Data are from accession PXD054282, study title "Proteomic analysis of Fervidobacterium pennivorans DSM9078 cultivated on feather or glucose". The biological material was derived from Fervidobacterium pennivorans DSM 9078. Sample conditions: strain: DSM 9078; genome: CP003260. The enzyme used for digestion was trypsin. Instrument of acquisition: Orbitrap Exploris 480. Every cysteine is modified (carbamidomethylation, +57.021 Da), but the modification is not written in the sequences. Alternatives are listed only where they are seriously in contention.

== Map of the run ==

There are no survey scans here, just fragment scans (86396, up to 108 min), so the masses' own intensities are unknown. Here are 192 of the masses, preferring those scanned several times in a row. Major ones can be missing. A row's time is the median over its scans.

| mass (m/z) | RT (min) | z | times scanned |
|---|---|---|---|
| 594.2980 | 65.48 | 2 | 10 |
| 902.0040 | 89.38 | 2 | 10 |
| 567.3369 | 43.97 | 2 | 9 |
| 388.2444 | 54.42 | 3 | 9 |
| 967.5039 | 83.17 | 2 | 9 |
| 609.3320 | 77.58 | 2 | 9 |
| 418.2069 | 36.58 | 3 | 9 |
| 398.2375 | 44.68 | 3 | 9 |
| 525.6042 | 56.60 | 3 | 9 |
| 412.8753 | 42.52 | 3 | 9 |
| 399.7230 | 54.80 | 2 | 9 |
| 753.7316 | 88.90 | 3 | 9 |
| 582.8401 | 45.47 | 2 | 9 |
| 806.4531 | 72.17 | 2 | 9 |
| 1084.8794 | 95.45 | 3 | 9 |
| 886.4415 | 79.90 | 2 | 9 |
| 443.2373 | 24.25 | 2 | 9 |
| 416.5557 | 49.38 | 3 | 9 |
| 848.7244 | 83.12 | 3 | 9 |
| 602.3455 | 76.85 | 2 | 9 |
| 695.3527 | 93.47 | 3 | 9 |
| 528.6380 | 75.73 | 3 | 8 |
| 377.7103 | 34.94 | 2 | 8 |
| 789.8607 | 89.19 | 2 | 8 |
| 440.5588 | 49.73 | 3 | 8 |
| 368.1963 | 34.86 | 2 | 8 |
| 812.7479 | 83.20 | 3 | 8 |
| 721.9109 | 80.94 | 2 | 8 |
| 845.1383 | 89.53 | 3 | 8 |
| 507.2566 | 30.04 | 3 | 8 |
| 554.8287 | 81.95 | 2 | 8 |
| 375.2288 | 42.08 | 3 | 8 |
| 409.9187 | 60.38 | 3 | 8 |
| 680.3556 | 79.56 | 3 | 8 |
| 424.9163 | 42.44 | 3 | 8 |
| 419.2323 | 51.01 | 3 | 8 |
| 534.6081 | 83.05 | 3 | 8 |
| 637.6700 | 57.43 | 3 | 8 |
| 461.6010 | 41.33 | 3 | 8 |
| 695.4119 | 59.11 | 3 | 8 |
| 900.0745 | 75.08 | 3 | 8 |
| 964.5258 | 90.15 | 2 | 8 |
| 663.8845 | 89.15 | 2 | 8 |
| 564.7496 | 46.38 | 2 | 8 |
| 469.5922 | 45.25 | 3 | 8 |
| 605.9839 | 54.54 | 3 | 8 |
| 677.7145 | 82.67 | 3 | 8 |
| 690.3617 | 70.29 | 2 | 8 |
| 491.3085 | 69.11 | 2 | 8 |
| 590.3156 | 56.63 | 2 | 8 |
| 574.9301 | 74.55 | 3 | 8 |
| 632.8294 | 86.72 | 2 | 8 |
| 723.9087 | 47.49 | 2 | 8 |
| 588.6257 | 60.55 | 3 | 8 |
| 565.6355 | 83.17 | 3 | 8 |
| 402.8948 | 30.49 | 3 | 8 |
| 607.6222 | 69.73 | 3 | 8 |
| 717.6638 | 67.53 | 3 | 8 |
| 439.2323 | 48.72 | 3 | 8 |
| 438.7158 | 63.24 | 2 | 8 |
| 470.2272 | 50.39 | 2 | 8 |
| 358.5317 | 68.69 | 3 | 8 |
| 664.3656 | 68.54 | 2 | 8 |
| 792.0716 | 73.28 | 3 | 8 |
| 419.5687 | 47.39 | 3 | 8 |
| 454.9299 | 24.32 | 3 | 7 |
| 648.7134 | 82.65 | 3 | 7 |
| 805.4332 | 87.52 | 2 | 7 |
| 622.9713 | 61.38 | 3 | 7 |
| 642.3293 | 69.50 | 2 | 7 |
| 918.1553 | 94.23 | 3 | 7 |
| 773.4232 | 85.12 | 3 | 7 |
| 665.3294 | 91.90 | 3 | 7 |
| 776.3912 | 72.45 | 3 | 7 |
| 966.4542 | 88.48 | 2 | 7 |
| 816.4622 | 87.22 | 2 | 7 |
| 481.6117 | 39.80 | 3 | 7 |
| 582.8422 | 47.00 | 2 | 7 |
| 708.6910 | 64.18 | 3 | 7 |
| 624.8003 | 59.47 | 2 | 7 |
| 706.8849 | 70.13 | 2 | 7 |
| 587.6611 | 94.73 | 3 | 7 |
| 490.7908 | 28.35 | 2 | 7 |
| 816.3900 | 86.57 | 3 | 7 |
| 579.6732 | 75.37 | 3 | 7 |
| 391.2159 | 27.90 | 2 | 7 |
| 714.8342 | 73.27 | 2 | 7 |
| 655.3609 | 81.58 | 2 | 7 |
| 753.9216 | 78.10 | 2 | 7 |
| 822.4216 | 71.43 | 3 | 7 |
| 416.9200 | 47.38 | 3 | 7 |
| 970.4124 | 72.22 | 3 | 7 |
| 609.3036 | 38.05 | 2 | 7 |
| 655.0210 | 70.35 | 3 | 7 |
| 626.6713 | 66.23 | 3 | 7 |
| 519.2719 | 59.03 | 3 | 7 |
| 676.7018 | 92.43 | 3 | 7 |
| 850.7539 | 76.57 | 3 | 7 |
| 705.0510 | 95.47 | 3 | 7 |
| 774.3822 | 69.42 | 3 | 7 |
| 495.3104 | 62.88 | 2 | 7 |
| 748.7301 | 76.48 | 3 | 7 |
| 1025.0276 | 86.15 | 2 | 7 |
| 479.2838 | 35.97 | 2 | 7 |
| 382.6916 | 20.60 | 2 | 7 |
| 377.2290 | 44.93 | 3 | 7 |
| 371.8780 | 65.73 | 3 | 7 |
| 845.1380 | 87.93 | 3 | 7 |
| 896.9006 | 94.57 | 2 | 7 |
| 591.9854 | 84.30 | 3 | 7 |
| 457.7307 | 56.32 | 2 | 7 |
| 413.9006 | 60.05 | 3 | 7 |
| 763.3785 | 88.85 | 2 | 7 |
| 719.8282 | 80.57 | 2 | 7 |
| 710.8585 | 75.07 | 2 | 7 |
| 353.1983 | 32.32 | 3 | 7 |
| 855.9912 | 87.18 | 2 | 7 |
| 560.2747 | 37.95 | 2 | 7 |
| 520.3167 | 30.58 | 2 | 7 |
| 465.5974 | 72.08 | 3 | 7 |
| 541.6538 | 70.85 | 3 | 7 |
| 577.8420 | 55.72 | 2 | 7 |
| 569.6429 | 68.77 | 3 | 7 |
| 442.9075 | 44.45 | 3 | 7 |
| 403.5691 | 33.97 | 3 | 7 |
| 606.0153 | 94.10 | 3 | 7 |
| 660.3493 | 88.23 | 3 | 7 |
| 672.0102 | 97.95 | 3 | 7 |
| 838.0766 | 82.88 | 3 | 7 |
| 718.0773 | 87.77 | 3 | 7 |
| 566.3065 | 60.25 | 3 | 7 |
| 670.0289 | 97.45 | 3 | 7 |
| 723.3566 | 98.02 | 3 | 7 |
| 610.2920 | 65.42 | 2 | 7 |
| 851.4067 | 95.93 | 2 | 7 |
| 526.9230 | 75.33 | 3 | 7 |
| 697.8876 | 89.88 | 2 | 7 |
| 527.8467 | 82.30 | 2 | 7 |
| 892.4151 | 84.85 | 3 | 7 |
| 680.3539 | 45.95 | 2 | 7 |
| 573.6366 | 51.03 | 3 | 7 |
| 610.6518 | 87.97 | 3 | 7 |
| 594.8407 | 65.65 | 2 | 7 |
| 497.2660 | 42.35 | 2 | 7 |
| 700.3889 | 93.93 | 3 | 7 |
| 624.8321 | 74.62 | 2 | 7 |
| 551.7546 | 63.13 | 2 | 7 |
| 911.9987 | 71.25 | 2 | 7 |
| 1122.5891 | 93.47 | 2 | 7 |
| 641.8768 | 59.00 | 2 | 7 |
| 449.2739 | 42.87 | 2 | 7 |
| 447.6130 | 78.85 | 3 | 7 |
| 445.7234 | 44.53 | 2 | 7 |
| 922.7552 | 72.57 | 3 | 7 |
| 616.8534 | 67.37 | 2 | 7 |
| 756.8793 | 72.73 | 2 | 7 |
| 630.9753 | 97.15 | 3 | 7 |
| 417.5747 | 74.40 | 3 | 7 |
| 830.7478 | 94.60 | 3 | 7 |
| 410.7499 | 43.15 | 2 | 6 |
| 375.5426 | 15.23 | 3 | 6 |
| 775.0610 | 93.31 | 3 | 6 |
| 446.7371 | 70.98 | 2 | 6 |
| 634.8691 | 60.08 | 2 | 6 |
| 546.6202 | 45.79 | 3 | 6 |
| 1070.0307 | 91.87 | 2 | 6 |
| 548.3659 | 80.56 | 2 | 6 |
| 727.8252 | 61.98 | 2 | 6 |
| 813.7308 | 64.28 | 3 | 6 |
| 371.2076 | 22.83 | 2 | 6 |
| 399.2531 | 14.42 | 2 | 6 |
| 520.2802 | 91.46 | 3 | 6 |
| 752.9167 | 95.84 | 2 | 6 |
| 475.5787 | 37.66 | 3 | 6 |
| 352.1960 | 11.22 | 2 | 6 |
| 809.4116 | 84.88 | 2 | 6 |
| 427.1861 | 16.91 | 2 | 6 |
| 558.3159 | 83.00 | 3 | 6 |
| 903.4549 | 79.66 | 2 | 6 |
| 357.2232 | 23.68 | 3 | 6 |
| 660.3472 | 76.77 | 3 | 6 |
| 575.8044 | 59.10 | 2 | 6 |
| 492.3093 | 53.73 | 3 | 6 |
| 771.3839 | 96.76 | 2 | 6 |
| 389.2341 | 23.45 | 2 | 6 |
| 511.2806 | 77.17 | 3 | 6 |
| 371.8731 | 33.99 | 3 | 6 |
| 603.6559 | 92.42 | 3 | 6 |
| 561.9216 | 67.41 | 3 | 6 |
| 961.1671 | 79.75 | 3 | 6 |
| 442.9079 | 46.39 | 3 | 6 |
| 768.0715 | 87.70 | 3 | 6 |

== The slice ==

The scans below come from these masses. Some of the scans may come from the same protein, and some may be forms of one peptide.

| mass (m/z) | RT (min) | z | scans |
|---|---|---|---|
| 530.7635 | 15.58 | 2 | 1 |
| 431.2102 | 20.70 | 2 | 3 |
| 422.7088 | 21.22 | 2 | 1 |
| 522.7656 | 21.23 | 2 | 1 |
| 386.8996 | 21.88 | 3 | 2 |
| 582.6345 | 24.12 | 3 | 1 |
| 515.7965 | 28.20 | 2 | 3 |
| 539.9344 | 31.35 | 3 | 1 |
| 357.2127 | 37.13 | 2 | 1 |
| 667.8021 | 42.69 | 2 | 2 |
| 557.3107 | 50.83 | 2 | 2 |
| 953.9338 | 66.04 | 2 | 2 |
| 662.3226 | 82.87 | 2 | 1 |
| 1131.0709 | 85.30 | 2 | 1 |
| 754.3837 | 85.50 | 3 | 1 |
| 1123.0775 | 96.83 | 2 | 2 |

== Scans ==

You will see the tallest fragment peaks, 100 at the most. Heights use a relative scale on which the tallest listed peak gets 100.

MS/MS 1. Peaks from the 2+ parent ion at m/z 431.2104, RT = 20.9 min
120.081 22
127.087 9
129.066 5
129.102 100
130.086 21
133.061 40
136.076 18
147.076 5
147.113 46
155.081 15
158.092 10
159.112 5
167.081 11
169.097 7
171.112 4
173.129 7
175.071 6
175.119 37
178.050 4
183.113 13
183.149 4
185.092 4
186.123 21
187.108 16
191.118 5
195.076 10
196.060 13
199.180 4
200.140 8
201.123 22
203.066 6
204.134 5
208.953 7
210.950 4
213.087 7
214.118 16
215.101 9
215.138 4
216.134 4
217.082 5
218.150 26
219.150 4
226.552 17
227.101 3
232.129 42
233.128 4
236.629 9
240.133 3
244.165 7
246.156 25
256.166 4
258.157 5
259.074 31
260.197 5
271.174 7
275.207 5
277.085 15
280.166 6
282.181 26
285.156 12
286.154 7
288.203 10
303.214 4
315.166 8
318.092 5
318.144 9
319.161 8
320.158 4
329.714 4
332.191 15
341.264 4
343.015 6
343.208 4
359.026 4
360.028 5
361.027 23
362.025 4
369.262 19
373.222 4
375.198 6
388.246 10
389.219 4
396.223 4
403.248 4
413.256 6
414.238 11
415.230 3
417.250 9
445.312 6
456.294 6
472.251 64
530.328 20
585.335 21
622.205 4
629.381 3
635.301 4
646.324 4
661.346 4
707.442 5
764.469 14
Rank 1: EM(ox)IPEAR - confident
Labelled peaks: 158.09 y1-NH3; 175.12 y1; 213.09 b2-CH4SO; 236.63 y4^2; 246.16 y2; 259.07 b2-H2O; 277.09 b2; 375.20 y3; 472.25 y4; 585.34 y5

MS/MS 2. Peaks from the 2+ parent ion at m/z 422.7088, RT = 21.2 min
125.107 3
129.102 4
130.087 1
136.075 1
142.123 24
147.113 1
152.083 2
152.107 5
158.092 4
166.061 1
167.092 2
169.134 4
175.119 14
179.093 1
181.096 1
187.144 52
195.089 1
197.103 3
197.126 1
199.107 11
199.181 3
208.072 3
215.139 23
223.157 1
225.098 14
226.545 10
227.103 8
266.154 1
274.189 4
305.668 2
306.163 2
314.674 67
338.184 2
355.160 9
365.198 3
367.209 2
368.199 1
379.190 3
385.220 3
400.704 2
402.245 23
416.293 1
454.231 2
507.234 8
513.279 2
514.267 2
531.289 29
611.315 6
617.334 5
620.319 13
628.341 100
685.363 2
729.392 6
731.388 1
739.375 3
Rank 1: SHISNMR - likely
Labelled peaks: 158.09 y1-NH3; 175.12 y1; 197.10 a2; 225.10 b2; 306.16 y2; 338.18 b3; 379.19 y6^2; 507.23 y4; 620.32 y5

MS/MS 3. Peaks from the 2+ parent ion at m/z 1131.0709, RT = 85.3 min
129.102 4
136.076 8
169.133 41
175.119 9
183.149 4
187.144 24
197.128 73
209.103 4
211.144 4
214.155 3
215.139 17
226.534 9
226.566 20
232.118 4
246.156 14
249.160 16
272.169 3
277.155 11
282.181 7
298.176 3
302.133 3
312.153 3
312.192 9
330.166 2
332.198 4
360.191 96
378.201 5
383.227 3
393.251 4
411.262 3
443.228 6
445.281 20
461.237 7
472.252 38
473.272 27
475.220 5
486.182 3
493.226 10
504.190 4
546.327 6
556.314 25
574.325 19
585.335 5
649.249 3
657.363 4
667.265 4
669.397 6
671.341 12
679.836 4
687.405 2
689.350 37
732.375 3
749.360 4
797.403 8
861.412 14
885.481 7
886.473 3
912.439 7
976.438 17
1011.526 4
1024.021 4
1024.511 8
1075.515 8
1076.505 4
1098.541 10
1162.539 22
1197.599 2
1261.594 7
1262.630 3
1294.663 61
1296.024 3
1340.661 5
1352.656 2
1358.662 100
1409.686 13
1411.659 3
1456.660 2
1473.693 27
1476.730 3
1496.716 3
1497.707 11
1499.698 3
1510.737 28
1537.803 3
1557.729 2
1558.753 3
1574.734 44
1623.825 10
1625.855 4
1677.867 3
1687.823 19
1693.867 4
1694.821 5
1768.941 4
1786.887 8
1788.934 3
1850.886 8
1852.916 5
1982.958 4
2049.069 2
Against scan 1, this peptide measures about 1399.72 Da heavier. Shared peaks include that scan's y1, y2, y4 and y5.
Rank 1: TIPVYITDPVSVDEM(ox)IPEAR - confident
Labelled peaks: 136.08 immonium Y; 175.12 y1; 183.15 int. IP-CO; 187.14 a2; 197.13 b2-H2O; 211.14 int. IP; 215.14 b2; 246.16 y2; 249.16 int. YI-CO; 277.16 int. YI; 302.13 int. SVD; 312.15 int. DPV; 312.19 b3; 330.17 int. ITD; 360.19 int. PVY; 378.20 int. YIT; 383.23 int. PVSV; 393.25 b4-H2O; 411.26 b4; 472.25 y4; 493.23 int. YITD; 546.33 a5; 556.31 b5-H2O; 574.33 b5; 585.34 y5; 669.40 b6-H2O; 679.84 y12^2; 687.41 b6; 689.35 int. PVYITD; 732.38 y6; 861.41 y7; 885.48 b8-H2O; 912.44 y8-CH4SO; 976.44 y8; 1075.52 y9; 1098.54 y10-CH4SO; 1162.54 y10; 1261.59 y11; 1294.66 y12-CH4SO; 1340.66 y12-H2O; 1358.66 y12; 1409.69 y13-CH4SO; 1456.66 y13-NH3; 1473.69 y13; 1510.74 y14-CH4SO; 1557.73 y14-NH3; 1574.73 y14; 1623.83 y15-CH4SO; 1687.82 y15; 1786.89 y16-CH4SO; 1850.89 y16

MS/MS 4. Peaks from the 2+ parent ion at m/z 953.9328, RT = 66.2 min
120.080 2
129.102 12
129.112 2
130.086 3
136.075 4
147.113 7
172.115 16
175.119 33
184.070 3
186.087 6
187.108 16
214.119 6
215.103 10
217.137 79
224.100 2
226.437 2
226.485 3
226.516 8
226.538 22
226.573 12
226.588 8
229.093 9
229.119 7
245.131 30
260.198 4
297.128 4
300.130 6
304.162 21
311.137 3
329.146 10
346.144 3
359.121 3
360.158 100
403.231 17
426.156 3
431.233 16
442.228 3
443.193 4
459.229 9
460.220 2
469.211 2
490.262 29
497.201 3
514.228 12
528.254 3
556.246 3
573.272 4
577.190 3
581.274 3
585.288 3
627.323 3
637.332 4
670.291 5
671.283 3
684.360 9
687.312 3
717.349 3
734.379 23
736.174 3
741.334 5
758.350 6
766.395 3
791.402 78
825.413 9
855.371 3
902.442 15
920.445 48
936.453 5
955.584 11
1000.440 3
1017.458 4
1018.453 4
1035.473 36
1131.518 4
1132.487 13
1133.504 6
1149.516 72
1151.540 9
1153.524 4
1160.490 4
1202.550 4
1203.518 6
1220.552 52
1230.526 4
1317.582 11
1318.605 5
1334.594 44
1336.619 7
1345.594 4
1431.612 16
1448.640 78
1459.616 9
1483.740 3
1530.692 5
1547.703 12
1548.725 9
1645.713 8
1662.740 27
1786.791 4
Rank 1: MIDVNNANDEGPFSVER - confident
Labelled peaks: 120.08 immonium F; 129.11 immonium R; 175.12 y1; 186.09 int. NA; 187.11 int. SV; 214.12 int. VN; 215.10 int. DV; 217.14 a2; 229.09 int. NN; 229.12 int. ID; 245.13 b2; 300.13 int. NNA; 304.16 y2; 329.15 int. DVN; 359.12 int. NDE; 360.16 b3; 403.23 y3; 431.23 a4; 442.23 int. IDVN; 459.23 b4; 490.26 y4; 556.25 b5-NH3; 573.27 b5; 637.33 y5; 670.29 b6-NH3; 687.31 b6; 717.35 y6-NH3; 734.38 y6; 758.35 b7; 791.40 y7; 855.37 b8-NH3; 902.44 y8-H2O; 920.45 y8; 1017.46 y9-H2O; 1018.45 y9-NH3; 1035.47 y9; 1132.49 y10-NH3; 1149.52 y10; 1202.55 y11-H2O; 1203.52 y11-NH3; 1220.55 y11; 1334.59 y12; 1431.61 y13-NH3; 1448.64 y13; 1530.69 y14-NH3; 1547.70 y14; 1645.71 y15-NH3; 1662.74 y15

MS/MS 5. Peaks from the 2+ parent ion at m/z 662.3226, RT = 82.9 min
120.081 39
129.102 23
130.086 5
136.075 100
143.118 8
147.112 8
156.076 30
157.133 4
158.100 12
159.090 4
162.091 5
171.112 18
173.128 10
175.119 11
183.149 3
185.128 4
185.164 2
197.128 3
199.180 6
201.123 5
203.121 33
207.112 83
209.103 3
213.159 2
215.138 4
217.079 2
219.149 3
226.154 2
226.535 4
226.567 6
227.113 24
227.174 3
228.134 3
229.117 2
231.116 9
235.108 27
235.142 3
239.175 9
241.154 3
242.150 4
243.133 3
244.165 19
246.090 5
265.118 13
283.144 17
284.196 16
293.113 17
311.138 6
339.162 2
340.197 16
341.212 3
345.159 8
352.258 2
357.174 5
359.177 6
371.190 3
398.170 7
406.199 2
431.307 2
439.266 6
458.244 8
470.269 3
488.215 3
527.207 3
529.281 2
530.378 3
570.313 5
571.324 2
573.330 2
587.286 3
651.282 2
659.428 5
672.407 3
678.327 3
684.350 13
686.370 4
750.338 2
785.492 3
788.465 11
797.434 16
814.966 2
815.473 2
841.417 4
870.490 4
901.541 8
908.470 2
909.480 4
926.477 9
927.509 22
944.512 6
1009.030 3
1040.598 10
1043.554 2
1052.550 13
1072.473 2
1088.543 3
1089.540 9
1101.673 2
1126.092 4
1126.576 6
Rank 1: SFYELNMVIAH - confident
Labelled peaks: 120.08 immonium F; 136.08 immonium Y; 156.08 y1; 157.13 int. IA-CO; 185.13 int. IA; 185.16 int. VI-CO; 203.12 int. MV-CO; 207.11 a2; 209.10 y2-H2O; 213.16 int. VI; 215.14 int. EL-CO; 227.11 y2; 228.13 int. LN; 231.12 int. MV; 235.11 b2; 243.13 int. EL; 246.09 int. NM; 265.12 int. YE-CO; 283.14 int. FY-CO; 284.20 int. VIA; 293.11 int. YE; 311.14 int. FY; 340.20 y3; 345.16 int. NMV; 357.17 int. ELN; 359.18 int. LNM; 398.17 b3; 406.20 int. YEL; 439.27 y4; 458.24 int. LNMV; 488.22 int. ELNM; 684.35 y6; 797.43 y7; 908.47 y8-H2O; 926.48 y8; 1089.54 y9

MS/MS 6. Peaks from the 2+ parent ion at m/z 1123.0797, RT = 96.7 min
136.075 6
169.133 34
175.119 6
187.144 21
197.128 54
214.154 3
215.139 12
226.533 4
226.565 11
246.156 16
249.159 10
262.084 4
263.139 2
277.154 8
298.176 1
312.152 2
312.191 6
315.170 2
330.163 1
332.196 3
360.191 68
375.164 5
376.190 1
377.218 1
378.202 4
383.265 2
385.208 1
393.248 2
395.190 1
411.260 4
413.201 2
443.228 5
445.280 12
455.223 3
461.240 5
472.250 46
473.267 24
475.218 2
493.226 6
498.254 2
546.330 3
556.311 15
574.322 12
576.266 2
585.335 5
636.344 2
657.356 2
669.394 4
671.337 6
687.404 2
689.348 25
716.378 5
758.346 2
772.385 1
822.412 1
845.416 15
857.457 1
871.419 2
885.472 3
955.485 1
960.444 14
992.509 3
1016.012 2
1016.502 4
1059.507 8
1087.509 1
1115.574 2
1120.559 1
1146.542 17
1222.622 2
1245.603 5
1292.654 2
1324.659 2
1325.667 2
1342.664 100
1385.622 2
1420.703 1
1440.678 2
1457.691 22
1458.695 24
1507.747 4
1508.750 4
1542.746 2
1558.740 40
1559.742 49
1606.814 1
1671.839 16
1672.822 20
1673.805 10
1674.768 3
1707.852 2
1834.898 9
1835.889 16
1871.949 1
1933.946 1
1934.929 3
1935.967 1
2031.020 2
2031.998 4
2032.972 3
Compared with scan 3, the neutral mass is about 15.98 Da lighter. Recurring here: that scan's b3, b4, b5, b6, y1, y2, y4 and y5. Moved by the same mass: scan 3's y6 to 716.38, y7 to 845.42, y8 to 960.44, y10 to 1146.54, y11 to 1245.60.
Rank 1: TIPVYITDPVSVDEMIPEAR - confident
Labelled peaks: 136.08 immonium Y; 175.12 y1; 187.14 a2; 197.13 b2-H2O; 215.14 b2; 246.16 y2; 249.16 int. YI-CO; 263.14 int. VY; 277.15 int. YI; 312.19 b3; 330.16 int. ITD; 360.19 int. PVY; 378.20 int. YIT; 383.27 a4; 393.25 b4-H2O; 411.26 b4; 413.20 int. TDPV; 455.22 y4-NH3; 472.25 y4; 493.23 int. YITD; 498.25 int. PVSVD; 546.33 a5; 556.31 b5-H2O; 574.32 b5; 585.34 y5; 669.39 b6-H2O; 687.40 b6; 689.35 int. PVYITD; 716.38 y6; 845.42 y7; 885.47 b8-H2O; 960.44 y8; 1016.01 y18^2; 1059.51 y9; 1146.54 y10; 1245.60 y11; 1324.66 y12-H2O; 1325.67 y12-H2O+i; 1342.66 y12; 1457.69 y13; 1458.70 y13+i; 1558.74 y14; 1559.74 y14+i; 1834.90 y16; 1835.89 y16+i; 1933.95 y17; 2031.02 y18

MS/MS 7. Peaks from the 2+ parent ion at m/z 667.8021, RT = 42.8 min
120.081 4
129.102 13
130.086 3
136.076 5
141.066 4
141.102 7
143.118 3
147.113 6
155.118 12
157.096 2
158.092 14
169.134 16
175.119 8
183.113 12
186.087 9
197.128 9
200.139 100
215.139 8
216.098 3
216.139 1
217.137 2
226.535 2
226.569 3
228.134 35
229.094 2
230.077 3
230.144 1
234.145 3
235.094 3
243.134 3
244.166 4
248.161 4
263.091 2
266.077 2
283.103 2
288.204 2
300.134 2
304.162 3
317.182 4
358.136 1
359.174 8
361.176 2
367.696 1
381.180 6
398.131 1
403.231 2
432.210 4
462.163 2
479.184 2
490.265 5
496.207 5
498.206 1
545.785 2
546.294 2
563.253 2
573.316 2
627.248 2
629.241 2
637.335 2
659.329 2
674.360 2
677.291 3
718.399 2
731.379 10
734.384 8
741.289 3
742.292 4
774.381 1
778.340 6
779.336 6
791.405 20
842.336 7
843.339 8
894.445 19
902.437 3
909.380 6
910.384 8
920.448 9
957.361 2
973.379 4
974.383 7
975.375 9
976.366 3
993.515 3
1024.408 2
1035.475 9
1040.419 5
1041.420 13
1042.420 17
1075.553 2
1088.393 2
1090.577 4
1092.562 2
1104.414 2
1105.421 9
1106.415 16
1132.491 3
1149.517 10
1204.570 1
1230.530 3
Compared with scan 4, the neutral mass is about 572.26 Da lighter. Recurring here: that scan's y3, y4, y5, y6, y7, y8, y9 and y10. Moved by the same mass: scan 4's b7 to 186.09 (b2 here).
Rank 1: NANDEGPFSVER - confident
Labelled peaks: 120.08 immonium F; 158.09 a2; 175.12 y1; 186.09 b2; 283.10 b3-NH3; 300.13 b3; 304.16 y2; 367.70 y6^2; 398.13 b4-NH3; 403.23 y3; 490.27 y4; 637.34 y5; 734.38 y6; 774.38 y7-NH3; 791.41 y7; 902.44 y8-H2O; 920.45 y8; 1035.48 y9; 1132.49 y10-NH3; 1149.52 y10

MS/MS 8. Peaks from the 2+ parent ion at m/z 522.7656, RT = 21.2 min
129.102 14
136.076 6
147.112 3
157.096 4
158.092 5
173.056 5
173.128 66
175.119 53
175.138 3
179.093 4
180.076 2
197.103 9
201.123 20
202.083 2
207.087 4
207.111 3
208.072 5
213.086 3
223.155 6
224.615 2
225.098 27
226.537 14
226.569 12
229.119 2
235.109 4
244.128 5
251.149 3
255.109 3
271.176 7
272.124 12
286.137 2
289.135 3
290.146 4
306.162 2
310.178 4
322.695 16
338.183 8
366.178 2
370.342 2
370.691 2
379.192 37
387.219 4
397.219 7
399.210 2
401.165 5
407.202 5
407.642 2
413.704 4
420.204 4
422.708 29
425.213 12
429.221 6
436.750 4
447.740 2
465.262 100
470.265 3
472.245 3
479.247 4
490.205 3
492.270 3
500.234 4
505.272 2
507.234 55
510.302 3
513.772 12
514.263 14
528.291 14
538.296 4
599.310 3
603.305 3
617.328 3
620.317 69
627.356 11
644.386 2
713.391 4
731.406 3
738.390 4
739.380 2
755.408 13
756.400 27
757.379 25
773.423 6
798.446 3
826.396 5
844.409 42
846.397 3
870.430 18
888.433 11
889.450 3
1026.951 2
Rank 1: SLSHISNMR - confident
Labelled peaks: 158.09 y1-NH3; 173.13 a2; 175.12 y1; 197.10 int. SH-CO; 201.12 b2; 202.08 int. SN; 207.09 int. SH-H2O; 223.16 int. HI-CO; 225.10 int. SH; 251.15 int. HI; 289.14 y2-NH3; 306.16 y2; 338.18 int. LSH; 379.19 y6^2; 397.22 a4; 407.20 b4-H2O; 413.70 y7-H2O^2; 420.20 y3; 422.71 y7^2; 425.21 b4; 479.25 y8^2; 490.21 y4-NH3; 507.23 y4; 510.30 a5; 538.30 b5; 620.32 y5; 739.38 b7; 757.38 y6; 826.40 y7-H2O; 844.41 y7
Probably co-isolated: DGVEVVRDR/2 at m/z 522.78, with 173.06 b2; 272.12 b3; 290.15 y2; 401.17 b4; 500.23 b5; 644.39 y5; 755.41 b7; 773.42 y6; 870.43 b8

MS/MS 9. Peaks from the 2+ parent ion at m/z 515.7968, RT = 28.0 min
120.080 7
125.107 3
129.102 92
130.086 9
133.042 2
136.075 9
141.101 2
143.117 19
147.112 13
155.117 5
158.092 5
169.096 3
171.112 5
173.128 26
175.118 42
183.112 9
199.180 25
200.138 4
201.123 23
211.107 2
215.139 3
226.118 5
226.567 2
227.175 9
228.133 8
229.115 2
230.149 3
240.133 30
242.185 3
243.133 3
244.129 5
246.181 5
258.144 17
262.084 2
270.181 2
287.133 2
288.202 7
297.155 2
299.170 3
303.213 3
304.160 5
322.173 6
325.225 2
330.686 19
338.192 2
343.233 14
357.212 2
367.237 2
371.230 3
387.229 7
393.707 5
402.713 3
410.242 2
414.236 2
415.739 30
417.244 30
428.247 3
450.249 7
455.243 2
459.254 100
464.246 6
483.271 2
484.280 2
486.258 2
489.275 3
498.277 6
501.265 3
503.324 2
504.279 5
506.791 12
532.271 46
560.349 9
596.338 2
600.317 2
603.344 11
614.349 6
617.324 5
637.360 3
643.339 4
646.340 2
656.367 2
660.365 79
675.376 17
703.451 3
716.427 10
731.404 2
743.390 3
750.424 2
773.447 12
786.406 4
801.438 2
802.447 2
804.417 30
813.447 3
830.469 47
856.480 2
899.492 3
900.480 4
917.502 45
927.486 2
Rank 1: LSGIKDIER - confident
Labelled peaks: 143.12 int. GI-CO; 158.09 y1-NH3; 171.11 int. GI; 173.13 a2; 175.12 y1; 183.11 b2-H2O; 201.12 b2; 215.14 int. IE-CO; 230.15 a3; 240.13 b3-H2O; 242.19 int. IK; 243.13 int. IE; 244.13 int. KD; 258.14 b3; 287.13 y2-NH3; 304.16 y2; 322.17 y5-NH3^2; 330.69 y5^2; 343.23 a4; 357.21 int. IKD; 371.23 b4; 387.23 y6^2; 414.24 int. GIKD; 415.74 y7^2; 417.24 y3; 450.25 y8-H2O^2; 459.25 y8^2; 486.26 int. KDIE; 506.79 precursor-H2O^2; 532.27 y4; 596.34 b6-H2O; 614.35 b6; 643.34 y5-NH3; 660.37 y5; 773.45 y6; 813.45 y7-NH3; 830.47 y7; 856.48 b8; 899.49 y8-H2O; 900.48 y8-NH3; 917.50 y8
Probably co-isolated: ADKLVSELR/2 at m/z 515.80, with 288.20 y2; 428.25 b4; 504.28 y4; 603.34 y5; 716.43 y6; 743.39 b7

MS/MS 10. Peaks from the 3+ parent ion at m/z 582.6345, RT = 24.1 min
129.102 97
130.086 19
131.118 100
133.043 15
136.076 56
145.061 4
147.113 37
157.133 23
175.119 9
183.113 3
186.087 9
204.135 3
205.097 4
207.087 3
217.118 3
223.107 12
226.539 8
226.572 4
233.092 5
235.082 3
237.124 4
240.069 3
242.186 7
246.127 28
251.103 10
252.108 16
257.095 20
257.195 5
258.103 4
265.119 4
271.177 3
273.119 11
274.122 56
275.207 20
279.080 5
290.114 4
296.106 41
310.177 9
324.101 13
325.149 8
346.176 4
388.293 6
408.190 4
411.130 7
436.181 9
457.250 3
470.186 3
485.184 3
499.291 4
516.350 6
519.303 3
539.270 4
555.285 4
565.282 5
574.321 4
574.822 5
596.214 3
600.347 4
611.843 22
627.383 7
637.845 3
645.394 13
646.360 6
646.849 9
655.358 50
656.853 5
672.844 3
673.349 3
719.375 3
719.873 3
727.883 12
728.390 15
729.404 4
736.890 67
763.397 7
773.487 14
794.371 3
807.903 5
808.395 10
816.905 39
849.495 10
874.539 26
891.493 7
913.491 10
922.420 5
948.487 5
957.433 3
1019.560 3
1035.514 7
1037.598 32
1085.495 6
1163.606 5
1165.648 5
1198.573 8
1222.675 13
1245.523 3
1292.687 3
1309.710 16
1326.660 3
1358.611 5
Rank 1: LCYSGQYTKEQLKK - confident
Labelled peaks: 129.10 y1-H2O; 130.09 y1-NH3; 133.04 immonium C(cam); 136.08 immonium Y; 145.06 int. SG; 147.11 y1; 186.09 int. GQ; 223.11 int. YS-CO; 233.09 int. YS-H2O; 237.12 int. YT-CO; 242.19 int. LK; 246.13 a2; 251.10 int. YS; 257.20 y2-H2O; 265.12 int. YT; 273.12 int. SGQ; 274.12 b2; 275.21 y2; 296.11 int. CY-CO; 324.10 int. CY; 388.29 y3; 411.13 int. CYS; 436.18 int. YSGQ; 499.29 int. KEQL; 516.35 y4; 519.30 y8^2; 574.32 y9-H2O^2; 574.82 y9-NH3^2; 611.84 y10^2; 627.38 y5-H2O; 645.39 y5; 646.85 y11-NH3^2; 655.36 y11^2; 727.88 y12-H2O^2; 728.39 y12-H2O^2+i; 736.89 y12^2; 773.49 y6; 807.90 y13-H2O^2; 808.40 y13-NH3^2; 816.91 y13^2; 874.54 y7; 1037.60 y8; 1165.65 y9; 1222.68 y10; 1292.69 y11-NH3; 1309.71 y11; 1358.61 b11

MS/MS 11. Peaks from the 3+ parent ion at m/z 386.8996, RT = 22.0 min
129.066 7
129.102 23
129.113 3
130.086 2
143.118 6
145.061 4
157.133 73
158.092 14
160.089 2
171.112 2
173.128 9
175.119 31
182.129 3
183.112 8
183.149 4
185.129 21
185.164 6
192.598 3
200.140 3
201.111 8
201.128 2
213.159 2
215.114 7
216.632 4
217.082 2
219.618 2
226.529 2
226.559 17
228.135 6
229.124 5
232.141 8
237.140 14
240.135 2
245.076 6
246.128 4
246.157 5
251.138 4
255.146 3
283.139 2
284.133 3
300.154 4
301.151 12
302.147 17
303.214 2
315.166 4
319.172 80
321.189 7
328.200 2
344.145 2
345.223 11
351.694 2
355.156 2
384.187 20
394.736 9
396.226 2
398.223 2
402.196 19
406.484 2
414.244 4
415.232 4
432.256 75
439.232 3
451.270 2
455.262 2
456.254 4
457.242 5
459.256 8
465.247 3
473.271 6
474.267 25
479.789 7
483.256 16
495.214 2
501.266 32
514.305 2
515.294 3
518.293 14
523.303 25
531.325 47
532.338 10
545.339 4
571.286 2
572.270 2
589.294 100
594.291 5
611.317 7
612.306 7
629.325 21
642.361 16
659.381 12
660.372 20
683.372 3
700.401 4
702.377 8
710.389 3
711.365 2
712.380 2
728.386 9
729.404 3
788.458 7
Relative to scan 9, this peptide measures about 128.10 Da heavier. Shifted by that mass: scan 9's y1 to 303.21 (y2 here), y2 to 432.26 (y3 here), y3 to 545.34 (y4 here), y4 to 660.37 (y5 here), y5 to 788.46 (y6 here).
Rank 1: LSGIKDIERK - confident
Labelled peaks: 129.10 y1-H2O; 129.11 immonium R; 130.09 y1-NH3; 173.13 a2; 183.11 b2-H2O; 216.63 y3^2; 240.14 b3-H2O; 303.21 y2; 394.74 y6^2; 414.24 y3-H2O; 415.23 y3-NH3; 432.26 y3; 451.27 y7^2; 479.79 y8^2; 514.31 y9-H2O^2; 523.30 y9^2; 545.34 y4; 642.36 y5-H2O; 660.37 y5; 788.46 y6
Probably co-isolated: ALDEVAR/2 at m/z 387.21, with 175.12 y1; 185.13 b2; 246.16 y2; 300.15 b3; 345.22 y3; 474.27 y4; 589.29 y5; 702.38 y6

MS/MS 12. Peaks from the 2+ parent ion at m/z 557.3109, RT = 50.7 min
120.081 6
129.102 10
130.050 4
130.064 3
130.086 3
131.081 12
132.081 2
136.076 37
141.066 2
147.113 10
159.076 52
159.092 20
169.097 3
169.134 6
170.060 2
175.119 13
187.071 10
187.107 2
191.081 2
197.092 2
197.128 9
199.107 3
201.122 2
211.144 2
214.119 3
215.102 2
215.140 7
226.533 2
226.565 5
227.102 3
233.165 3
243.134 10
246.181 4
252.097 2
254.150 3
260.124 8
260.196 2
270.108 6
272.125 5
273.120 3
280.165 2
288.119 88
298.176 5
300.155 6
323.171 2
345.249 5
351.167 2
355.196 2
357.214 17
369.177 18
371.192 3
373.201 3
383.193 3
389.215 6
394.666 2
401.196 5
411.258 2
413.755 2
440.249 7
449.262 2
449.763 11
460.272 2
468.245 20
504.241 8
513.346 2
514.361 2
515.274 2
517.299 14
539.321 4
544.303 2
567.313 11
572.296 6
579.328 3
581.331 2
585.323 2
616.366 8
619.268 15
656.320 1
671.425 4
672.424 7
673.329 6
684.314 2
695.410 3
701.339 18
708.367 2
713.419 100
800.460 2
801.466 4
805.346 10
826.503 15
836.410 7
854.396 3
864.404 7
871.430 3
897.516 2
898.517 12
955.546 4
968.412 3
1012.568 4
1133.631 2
Rank 1: TGELPVGDVVK - confident
Labelled peaks: 129.10 y1-H2O; 130.09 y1-NH3; 131.08 a2; 141.07 b2-H2O; 147.11 y1; 159.08 b2; 169.13 int. PV-CO; 187.07 int. GE; 187.11 int. DV-CO; 197.13 int. PV; 211.14 int. LP; 215.10 int. DV; 215.14 int. EL-CO; 243.13 int. EL; 246.18 y2; 254.15 int. PVG; 260.12 a3; 270.11 b3-H2O; 272.13 int. VGD; 288.12 b3; 300.16 int. GEL; 345.25 y3; 357.21 y7^2; 369.18 int. PVGD; 371.19 int. VGDV; 383.19 b4-H2O; 413.76 y8^2; 460.27 y4; 468.25 int. PVGDV; 517.30 y5; 567.31 int. PVGDVV; 616.37 y6; 695.41 y7-H2O; 713.42 y7; 826.50 y8; 955.55 y9; 1012.57 y10
Probably co-isolated: RMINGEYWDDVDR/3 at m/z 556.92, with 175.12 y1; 389.22 y3; 504.24 y4; 515.27 b4; 572.30 b5; 619.27 y5; 701.34 b6; 805.35 y6; 864.40 b7; 968.41 y7

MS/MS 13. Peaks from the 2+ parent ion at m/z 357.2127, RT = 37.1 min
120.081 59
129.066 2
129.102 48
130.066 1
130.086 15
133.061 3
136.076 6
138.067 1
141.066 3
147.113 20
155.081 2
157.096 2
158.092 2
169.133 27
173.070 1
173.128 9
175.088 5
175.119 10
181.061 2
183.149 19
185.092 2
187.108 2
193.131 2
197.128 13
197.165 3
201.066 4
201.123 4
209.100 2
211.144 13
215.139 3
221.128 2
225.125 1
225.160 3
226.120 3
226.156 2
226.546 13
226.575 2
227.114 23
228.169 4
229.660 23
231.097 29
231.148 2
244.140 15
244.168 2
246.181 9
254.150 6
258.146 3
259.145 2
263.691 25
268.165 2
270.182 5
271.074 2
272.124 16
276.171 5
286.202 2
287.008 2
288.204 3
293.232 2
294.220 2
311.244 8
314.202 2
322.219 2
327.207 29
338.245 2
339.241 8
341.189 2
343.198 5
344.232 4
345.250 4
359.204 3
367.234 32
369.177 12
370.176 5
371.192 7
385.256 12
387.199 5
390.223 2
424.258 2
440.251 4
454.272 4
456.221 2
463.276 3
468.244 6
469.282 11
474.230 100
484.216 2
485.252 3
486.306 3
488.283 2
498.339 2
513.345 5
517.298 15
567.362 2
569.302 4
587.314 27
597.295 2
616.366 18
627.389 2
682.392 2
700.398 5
Against scan 12, the neutral mass is about 400.20 Da lighter. Shared peaks include scan 12's y1, y2, y3, y5 and y6.
Rank 1: PVGDVVK - confident
Labelled peaks: 129.10 y1-H2O; 130.09 y1-NH3; 147.11 y1; 169.13 a2; 197.13 b2; 226.16 a3; 228.17 y2-H2O; 246.18 y2; 254.15 b3; 345.25 y3; 369.18 b4; 440.25 a5; 468.24 b5; 517.30 y5; 616.37 y6

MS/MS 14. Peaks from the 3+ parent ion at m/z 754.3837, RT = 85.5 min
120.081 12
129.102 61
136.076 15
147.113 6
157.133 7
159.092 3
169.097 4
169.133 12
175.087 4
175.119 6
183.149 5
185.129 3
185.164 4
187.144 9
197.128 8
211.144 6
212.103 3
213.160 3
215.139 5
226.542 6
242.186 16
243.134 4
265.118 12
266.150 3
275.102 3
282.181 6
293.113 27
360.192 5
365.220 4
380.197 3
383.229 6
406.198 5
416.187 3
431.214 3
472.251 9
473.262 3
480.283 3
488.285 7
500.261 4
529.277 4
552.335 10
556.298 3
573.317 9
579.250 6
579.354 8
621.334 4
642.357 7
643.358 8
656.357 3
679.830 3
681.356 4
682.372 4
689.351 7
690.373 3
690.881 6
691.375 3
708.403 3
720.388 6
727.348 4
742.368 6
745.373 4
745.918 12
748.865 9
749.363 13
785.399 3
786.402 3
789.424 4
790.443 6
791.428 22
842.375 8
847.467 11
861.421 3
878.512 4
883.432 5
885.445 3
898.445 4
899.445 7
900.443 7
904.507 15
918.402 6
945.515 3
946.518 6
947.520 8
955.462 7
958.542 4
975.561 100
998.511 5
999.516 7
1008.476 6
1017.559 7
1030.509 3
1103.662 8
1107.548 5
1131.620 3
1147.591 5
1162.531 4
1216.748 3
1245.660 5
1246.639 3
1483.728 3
Same neutral mass as scan 3, in a different charge state and at about the same time. Recurring here: scan 3's b2, y1, y4, y7, y10 and y12^2.
Rank 1: TIPVYITDPVSVDEM(ox)IPEAR - probable
Labelled peaks: 136.08 immonium Y; 175.12 y1; 187.14 a2; 197.13 b2-H2O; 215.14 b2; 431.21 y7^2; 472.25 y4; 679.83 y12^2; 861.42 y7; 1162.53 y10

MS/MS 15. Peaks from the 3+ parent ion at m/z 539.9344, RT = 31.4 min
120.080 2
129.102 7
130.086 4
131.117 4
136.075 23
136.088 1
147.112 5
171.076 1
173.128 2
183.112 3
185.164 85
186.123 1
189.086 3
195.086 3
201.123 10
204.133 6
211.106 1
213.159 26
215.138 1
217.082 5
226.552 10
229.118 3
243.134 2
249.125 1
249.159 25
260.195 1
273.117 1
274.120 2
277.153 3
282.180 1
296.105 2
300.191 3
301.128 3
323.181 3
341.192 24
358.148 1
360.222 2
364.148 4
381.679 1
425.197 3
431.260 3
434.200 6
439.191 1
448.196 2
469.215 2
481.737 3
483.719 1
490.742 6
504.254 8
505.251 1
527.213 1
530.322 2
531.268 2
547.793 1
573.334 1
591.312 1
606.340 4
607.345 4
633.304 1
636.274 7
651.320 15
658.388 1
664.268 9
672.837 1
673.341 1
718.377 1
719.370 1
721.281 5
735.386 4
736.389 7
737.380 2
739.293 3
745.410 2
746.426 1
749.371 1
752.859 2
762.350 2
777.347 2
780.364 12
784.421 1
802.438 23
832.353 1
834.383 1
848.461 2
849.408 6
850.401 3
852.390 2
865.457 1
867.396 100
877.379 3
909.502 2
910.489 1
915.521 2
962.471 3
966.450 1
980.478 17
Compared with scan 10, the neutral mass is about 128.10 Da lighter. Recurring here: scan 10's b2 and y1. Shifted by that mass, divided by the ion's charge: that scan's y3 to 260.20 (y2 here), y7 to 746.43 (y6 here), y8 to 909.50 (y7 here), y10^2 to 547.79 (y9^2 here), y11^2 to 591.31 (y10^2 here).
Rank 1: LCYSGQYTKEQLK - probable
Labelled peaks: 129.10 y1-H2O; 130.09 y1-NH3; 136.08 immonium Y; 147.11 y1; 260.20 y2; 274.12 b2; 547.79 y9^2; 591.31 y10^2; 672.84 y11^2; 673.34 y11^2+i; 746.43 y6; 752.86 y12^2; 909.50 y7

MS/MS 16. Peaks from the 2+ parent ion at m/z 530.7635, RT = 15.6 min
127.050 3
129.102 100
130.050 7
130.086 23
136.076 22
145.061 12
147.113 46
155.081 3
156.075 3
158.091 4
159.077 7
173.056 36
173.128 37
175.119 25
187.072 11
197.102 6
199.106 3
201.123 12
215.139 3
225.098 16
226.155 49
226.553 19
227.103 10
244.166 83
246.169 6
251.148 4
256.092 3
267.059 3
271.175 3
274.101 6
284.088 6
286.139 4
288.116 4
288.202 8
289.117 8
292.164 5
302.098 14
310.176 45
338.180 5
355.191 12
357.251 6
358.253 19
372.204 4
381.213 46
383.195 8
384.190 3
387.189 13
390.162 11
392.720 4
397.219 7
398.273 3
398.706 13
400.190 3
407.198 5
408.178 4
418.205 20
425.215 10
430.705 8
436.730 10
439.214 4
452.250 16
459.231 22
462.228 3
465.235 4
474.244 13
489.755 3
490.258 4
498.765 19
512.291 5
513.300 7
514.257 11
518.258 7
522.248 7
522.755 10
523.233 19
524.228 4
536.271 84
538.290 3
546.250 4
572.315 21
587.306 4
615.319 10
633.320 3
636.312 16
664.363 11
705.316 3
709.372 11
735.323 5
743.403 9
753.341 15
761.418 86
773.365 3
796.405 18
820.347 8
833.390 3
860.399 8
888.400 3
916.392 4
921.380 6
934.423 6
Against scan 8, the neutral mass is about 16.00 Da heavier. Recurring here: that scan's b2, b4, b5 and y1. Shifted by that mass, divided by the ion's charge: scan 8's y4 to 523.23, y5 to 636.31, y6 to 773.37, y6^2 to 387.19, y7 to 860.40.
Rank 1: SLSHISNM(ox)R - probable
Labelled peaks: 158.09 y1-NH3; 173.13 a2; 175.12 y1; 201.12 b2; 355.19 y6-CH4SO^2; 387.19 y6^2; 397.22 a4; 398.71 y7-CH4SO^2; 407.20 b4-H2O; 425.22 b4; 430.71 y7^2; 459.23 y4-CH4SO; 498.77 precursor-CH4SO^2; 522.25 precursor-NH3^2; 523.23 y4; 538.29 b5; 572.32 y5-CH4SO; 636.31 y5; 709.37 y6-CH4SO; 773.37 y6; 796.41 y7-CH4SO; 860.40 y7

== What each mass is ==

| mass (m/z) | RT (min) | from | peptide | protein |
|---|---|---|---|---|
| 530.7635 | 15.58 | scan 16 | SLSHISNM(ox)R | buk |
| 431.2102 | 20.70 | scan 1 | EM(ox)IPEAR | buk |
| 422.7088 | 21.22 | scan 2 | SHISNMR (uncertain) | buk, if the peptide is right |
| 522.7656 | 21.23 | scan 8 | SLSHISNMR | buk |
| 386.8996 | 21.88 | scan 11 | LSGIKDIERK | buk |
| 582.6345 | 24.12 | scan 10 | LCYSGQYTKEQLKK | buk |
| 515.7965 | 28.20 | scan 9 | LSGIKDIER | buk |
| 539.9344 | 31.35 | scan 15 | LCYSGQYTKEQLK | buk |
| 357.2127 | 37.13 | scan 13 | PVGDVVK | buk |
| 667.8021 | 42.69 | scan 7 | NANDEGPFSVER | buk |
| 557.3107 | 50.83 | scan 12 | TGELPVGDVVK | buk |
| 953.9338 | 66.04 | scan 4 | MIDVNNANDEGPFSVER | buk |
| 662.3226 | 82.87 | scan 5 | SFYELNMVIAH | buk |
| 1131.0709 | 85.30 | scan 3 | TIPVYITDPVSVDEM(ox)IPEAR | buk |
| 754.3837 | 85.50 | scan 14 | TIPVYITDPVSVDEM(ox)IPEAR | buk |
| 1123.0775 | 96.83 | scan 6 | TIPVYITDPVSVDEMIPEAR | buk |

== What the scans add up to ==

- Scans 1, 3, 4, 5, 6, 7, 8, 9, 10, 11, 12, 13, 14, 15 and 16: 12 peptides of Probable butyrate kinase (buk, H9UAE2). These scans cover residues 122-160, 173-183 and 198-239 of its 358 residues. Scan 2 may belong here too.